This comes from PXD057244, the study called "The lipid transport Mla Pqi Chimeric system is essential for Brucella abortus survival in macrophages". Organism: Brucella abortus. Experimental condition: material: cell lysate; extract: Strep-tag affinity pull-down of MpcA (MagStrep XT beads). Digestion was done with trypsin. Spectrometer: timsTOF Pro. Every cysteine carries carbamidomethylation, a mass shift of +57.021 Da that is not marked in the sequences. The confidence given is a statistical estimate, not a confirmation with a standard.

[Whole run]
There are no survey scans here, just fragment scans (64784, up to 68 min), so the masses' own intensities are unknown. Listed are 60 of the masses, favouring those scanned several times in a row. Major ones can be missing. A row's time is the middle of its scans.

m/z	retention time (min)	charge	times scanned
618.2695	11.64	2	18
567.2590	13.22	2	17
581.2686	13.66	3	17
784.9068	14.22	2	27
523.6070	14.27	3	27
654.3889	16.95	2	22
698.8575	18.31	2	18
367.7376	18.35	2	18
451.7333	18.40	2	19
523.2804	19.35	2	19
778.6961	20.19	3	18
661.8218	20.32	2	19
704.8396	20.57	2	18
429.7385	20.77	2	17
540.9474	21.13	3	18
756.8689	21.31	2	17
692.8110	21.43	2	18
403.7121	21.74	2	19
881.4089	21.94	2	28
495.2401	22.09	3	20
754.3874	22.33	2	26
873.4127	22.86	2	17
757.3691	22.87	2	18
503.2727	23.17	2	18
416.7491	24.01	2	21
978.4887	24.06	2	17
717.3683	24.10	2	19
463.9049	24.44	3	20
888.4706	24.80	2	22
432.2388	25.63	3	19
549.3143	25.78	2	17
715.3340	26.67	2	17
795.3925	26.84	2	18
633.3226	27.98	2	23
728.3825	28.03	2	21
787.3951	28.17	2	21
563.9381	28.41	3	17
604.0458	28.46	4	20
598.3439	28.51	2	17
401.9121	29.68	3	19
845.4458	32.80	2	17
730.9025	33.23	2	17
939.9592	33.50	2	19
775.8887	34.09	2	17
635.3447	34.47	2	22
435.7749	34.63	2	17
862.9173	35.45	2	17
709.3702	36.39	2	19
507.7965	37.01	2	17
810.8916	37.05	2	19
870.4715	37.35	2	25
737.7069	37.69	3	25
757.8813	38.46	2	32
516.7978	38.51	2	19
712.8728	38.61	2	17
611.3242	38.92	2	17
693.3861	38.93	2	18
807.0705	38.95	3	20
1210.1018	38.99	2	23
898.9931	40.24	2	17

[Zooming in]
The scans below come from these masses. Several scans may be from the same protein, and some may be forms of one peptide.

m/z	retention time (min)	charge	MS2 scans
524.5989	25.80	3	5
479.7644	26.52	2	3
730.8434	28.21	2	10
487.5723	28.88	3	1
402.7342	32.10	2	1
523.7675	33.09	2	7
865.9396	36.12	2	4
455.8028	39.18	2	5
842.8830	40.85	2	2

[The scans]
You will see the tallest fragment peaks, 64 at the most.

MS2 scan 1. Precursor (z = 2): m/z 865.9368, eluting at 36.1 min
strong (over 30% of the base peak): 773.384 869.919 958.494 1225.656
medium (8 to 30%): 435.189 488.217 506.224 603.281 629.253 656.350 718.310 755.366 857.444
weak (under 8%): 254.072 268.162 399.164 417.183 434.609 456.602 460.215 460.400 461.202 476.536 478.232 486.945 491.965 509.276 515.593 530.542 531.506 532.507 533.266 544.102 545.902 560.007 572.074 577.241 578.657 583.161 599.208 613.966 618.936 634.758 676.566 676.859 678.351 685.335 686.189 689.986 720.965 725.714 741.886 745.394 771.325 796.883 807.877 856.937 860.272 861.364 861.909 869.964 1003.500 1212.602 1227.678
Identified fragments:
- y5, 533.266
- y10, 958.494
- y13, 1225.656
- y16 2+, 741.886
- b4, 435.189
- b5, 506.224
- b6, 603.281
- b8, 773.384
- b4-H2O, 417.183
- b5-H2O, 488.217
- b8-H2O, 755.366
- a5, 478.232
- a8, 745.394
- parent-H2O 2+, 856.937
- parent-H2O 2+ iso1, 857.444
Peptide: FTADAPGIPGGLTAEGTR, probability 0.90
From: Glycerophosphoryl diester phosphodiesterase family protein (BruAb1_1172, Q57CX3)

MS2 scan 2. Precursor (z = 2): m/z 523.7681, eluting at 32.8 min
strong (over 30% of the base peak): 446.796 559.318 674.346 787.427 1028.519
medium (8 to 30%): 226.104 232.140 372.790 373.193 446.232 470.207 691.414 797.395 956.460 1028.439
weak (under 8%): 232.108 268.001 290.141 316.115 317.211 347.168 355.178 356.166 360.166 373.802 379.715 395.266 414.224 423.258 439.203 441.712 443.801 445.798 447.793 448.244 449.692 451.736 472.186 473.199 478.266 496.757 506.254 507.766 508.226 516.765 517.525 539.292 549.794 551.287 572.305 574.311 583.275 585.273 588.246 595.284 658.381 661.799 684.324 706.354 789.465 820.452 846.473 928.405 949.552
Identified fragments:
- y2, 232.140
- y3, 347.168
- y4, 446.232
- y5, 559.318
- y6, 674.346
- y7, 787.427
- b3, 373.193
- b3-H2O, 355.178
- b3-NH3, 356.166
- b4-H2O, 470.207
- b7-H2O, 797.395
- a2, 232.108
Peptide: QMLDLVDGR, probability 0.99
From: Glycerophosphoryl diester phosphodiesterase family protein (BruAb1_1172, Q57CX3)

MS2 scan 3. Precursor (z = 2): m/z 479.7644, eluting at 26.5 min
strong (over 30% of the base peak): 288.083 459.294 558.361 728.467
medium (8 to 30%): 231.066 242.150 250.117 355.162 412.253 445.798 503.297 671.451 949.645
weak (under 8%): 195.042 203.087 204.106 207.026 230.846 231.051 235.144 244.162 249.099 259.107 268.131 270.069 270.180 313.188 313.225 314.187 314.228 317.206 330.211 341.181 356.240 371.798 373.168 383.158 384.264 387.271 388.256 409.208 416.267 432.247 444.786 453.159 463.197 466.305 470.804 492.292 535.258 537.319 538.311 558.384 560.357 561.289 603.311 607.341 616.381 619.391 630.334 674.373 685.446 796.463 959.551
Identified fragments:
- y4, 388.256
- y5, 459.294
- y6, 558.361
- y7, 671.451
- y8, 728.467
- b3, 288.083
- b3-H2O, 270.069
- b4-H2O, 383.158
- int. VAA, 242.150
- int. GLV, 270.180
- int. AAVA, 313.188
Peptide: DDGLVAAVAK, probability 0.99
From: Glycerophosphoryl diester phosphodiesterase family protein (BruAb1_1172, Q57CX3)

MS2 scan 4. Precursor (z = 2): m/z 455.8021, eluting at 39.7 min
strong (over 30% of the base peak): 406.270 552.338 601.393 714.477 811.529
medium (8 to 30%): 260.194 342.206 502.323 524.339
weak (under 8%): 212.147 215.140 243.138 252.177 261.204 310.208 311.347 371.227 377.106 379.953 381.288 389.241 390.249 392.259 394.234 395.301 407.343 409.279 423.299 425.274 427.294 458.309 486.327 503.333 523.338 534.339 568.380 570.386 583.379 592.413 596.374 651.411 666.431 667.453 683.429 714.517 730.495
Identified fragments:
- y2, 260.194
- y3, 389.241
- y4, 502.323
- y5, 601.393
- y6, 714.477
- y7, 811.529
- y7 2+, 406.270
- b3, 310.208
- b4, 409.279
- b6, 651.411
- y3-H2O, 371.227
- y5-H2O, 583.379
- a4, 381.288
- int. VIE, 342.206
- int. PLVI, 423.299
- int. PLVIE, 552.338
Peptide: VPLVIELK, probability 0.99
From: Glycerophosphoryl diester phosphodiesterase family protein (BruAb1_1172, Q57CX3)

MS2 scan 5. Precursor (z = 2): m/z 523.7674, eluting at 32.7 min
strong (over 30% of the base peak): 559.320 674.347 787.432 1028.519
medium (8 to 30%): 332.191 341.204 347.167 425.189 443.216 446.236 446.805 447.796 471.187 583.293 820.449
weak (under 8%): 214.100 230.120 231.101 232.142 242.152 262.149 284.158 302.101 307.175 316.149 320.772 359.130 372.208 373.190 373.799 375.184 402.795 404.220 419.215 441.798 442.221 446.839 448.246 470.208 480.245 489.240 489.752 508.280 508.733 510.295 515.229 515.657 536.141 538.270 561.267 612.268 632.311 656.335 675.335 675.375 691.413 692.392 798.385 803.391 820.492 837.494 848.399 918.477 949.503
The same precursor as scan 2 and at about the same time. Recurring here: that scan's b3, y2, y3, y4, y5, y6 and y7.
Identified fragments:
- y2, 232.142
- y3, 347.167
- y4, 446.236
- y5, 559.320
- y6, 674.347
- y7, 787.432
- y8, 918.477
- b3, 373.190
- y6-H2O, 656.335
- b4-H2O, 470.208
- b4-NH3, 471.187
- b5-H2O, 583.293
- int. DLVD, 443.216
Peptide: QMLDLVDGR, probability 0.99
From: Glycerophosphoryl diester phosphodiesterase family protein (BruAb1_1172, Q57CX3)

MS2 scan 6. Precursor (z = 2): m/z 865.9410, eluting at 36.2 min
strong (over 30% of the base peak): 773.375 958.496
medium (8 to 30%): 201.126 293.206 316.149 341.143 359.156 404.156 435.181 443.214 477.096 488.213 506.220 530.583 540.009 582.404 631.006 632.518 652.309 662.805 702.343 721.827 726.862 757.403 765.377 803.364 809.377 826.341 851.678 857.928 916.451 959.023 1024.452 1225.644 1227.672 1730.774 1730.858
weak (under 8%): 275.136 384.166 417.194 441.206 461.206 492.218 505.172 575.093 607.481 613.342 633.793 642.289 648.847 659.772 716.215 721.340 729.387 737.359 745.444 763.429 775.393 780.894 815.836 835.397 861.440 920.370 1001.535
Same precursor as scan 1 and at about the same time. Recurring here: that scan's b4, b5, b8, y10 and y13.
Identified fragments:
- y9, 861.440
- y10, 958.496
- y13, 1225.644
- y13 2+, 613.342
- y14 2+, 648.847
- b4, 435.181
- b5, 506.220
- b8, 773.375
- y7-H2O, 729.387
- b5-H2O, 488.213
- b7-H2O, 642.289
- parent, 1730.858
- int. DAPG, 341.143
- int. TADA, 359.156
Peptide: FTADAPGIPGGLTAEGTR, probability 0.60
From: Glycerophosphoryl diester phosphodiesterase family protein (BruAb1_1172, Q57CX3), if the peptide is right

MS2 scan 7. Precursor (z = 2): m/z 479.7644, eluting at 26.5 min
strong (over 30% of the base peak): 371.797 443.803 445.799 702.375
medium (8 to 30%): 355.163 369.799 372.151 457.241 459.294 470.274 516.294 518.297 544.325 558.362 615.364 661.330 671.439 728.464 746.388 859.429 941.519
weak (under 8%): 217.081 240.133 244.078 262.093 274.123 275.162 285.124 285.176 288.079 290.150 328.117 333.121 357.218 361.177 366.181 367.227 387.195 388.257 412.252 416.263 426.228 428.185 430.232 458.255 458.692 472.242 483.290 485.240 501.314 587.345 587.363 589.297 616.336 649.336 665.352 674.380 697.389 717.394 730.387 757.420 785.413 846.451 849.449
The same precursor as scan 3 and at about the same time. Recurring here: scan 3's b3, y4, y5, y6, y7 and y8.
Identified fragments:
- y4, 388.257
- y5, 459.294
- y6, 558.362
- y7, 671.439
- y8, 728.464
- b3, 288.079
Peptide: DDGLVAAVAK, probability 0.90
From: Glycerophosphoryl diester phosphodiesterase family protein (BruAb1_1172, Q57CX3)

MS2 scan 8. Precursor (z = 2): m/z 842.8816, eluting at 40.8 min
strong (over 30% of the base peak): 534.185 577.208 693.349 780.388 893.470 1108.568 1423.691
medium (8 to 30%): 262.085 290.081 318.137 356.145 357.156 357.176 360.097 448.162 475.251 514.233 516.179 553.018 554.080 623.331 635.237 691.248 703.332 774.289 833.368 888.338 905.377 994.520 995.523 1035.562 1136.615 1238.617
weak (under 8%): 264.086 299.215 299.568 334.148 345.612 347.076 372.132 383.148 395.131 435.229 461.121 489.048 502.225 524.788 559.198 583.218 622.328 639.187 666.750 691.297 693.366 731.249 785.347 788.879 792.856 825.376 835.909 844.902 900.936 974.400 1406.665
Identified fragments:
- y5, 475.251
- y6, 622.328
- y7, 693.349
- y8, 780.388
- y9, 893.470
- y10, 994.520
- y11, 1108.568
- y13, 1423.691
- b2, 262.085
- b3, 448.162
- b4, 577.208
- b5, 691.248
- b7, 905.377
- y13-NH3, 1406.665
- y13-H2O 2+, 703.332
- b4-H2O, 559.198
- b6-H2O, 774.289
- b7-NH3, 888.338
- b8-H2O, 974.400
Peptide: TCWENTLSAFDAAAK, probability 0.99
From: Glycerophosphoryl diester phosphodiesterase family protein (BruAb1_1172, Q57CX3)

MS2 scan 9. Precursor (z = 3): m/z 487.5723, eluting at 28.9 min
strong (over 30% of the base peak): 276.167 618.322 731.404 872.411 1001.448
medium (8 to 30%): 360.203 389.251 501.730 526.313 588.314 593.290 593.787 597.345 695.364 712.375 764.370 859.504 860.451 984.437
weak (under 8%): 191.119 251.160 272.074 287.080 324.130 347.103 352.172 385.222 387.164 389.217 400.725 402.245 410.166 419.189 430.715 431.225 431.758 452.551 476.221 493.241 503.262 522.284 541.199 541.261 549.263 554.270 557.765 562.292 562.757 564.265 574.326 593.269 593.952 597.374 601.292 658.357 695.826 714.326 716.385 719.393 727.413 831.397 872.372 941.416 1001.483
Identified fragments:
- y2, 276.167
- y3, 389.251
- y4, 526.313
- y5, 597.345
- y6, 712.375
- y7, 872.411
- y8, 1001.448
- y9 2+, 557.765
- y10 2+, 593.290
- b11 2+, 593.269
- y8-NH3, 984.437
- y9-NH3 2+, 549.263
- int. DAH, 324.130
- int. CDA, 347.103
- int. GFAI, 389.217
Peptide: AGFAIECDAHLTR, probability 0.99
From: Glycerophosphoryl diester phosphodiesterase family protein (BruAb1_1172, Q57CX3)
Probably co-isolated: IEISELNR, 2+, precursor 487.27. Ions: y3 402.245, y5 618.322, y6 731.404, y7 860.451

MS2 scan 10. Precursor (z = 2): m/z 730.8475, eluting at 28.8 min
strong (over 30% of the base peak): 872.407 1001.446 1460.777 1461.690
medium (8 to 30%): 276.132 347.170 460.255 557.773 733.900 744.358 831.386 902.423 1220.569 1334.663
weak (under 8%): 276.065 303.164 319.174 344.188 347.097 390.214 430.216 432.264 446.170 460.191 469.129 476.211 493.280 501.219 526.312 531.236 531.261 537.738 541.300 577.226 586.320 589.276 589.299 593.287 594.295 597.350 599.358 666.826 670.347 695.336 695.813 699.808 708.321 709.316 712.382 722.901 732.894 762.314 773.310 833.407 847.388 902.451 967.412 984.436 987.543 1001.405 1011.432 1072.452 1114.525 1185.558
The same neutral mass as scan 9, in a different charge state and at about the same time. Shared peaks include that scan's y4, y5, y6, y7, y8, y9 2+ and y10 2+.
Identified fragments:
- y4, 526.312
- y5, 597.350
- y6, 712.382
- y7, 872.407
- y8, 1001.446
- y8 2+, 501.219
- y9, 1114.525
- y9 2+, 557.773
- y10 2+, 593.287
- y11 2+, 666.826
- y12 2+, 695.336
- b3, 276.132
- b4, 347.170
- b5, 460.255
- b6, 589.299
- b10, 1072.452
- b11, 1185.558
- y8-NH3, 984.436
- a4, 319.174
- a5, 432.264
Peptide: AGFAIECDAHLTR, probability 0.99
From: Glycerophosphoryl diester phosphodiesterase family protein (BruAb1_1172, Q57CX3)

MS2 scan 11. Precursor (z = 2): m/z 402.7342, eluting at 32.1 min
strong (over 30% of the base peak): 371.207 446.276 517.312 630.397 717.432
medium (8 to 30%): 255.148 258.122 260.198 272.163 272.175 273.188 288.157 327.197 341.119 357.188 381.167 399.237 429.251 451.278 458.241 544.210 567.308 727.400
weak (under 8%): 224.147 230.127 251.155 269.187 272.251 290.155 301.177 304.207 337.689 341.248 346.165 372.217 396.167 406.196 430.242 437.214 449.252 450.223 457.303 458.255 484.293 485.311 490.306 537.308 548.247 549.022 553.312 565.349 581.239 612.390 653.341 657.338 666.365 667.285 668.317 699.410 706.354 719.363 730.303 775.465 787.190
Identified fragments:
- y2, 260.198
- y3, 446.276
- y4, 517.312
- y5, 630.397
- y6, 717.432
- b3, 288.157
- y3-NH3, 429.251
- y6-H2O, 699.410
- int. AW-CO, 230.127
- int. AW, 258.122
- int. SIA, 272.163
- int. IAW, 371.207
- int. SIAW, 458.241
- int. IAWL, 484.293
Peptide: SSIAWLK, probability 0.99
From: Glycerophosphoryl diester phosphodiesterase family protein (BruAb1_1172, Q57CX3)

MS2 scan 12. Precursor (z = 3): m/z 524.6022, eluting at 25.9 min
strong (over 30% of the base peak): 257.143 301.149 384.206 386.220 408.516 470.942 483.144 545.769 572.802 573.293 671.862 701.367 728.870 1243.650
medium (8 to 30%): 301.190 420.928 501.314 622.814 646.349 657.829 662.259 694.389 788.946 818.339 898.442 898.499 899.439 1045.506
Identified fragments:
- y5, 646.349
- y7, 898.442
- y8, 1045.506
- y9 2+, 572.802
- y10, 1243.650
- y11 2+, 671.862
- y13 2+, 728.870
- int. VFH, 384.206
Peptide: DGGVVVFHDDDLKR, probability 0.99
From: Glycerophosphoryl diester phosphodiesterase family protein (BruAb1_1172, Q57CX3)

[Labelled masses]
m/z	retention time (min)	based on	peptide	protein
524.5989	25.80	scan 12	DGGVVVFHDDDLKR	Glycerophosphoryl diester phosphodiesterase family protein (Q57CX3)
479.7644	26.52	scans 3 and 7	DDGLVAAVAK	Glycerophosphoryl diester phosphodiesterase family protein (Q57CX3)
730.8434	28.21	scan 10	AGFAIECDAHLTR	Glycerophosphoryl diester phosphodiesterase family protein (Q57CX3)
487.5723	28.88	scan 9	AGFAIECDAHLTR	Glycerophosphoryl diester phosphodiesterase family protein (Q57CX3)
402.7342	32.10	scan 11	SSIAWLK	Glycerophosphoryl diester phosphodiesterase family protein (Q57CX3)
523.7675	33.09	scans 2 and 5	QMLDLVDGR	Glycerophosphoryl diester phosphodiesterase family protein (Q57CX3)
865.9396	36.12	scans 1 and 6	FTADAPGIPGGLTAEGTR	Glycerophosphoryl diester phosphodiesterase family protein (Q57CX3)
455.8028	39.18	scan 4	VPLVIELK	Glycerophosphoryl diester phosphodiesterase family protein (Q57CX3)
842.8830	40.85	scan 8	TCWENTLSAFDAAAK	Glycerophosphoryl diester phosphodiesterase family protein (Q57CX3)

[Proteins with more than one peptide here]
- Scans 1, 2, 3, 4, 5, 7, 8, 9, 10, 11 and 12: 8 peptides of Glycerophosphoryl diester phosphodiesterase family protein (BruAb1_1172, Q57CX3). These scans cover residues 7-13, 28-69, 102-118, 124-133 and 155-172 of its 246 residues. Scan 6 may belong here too.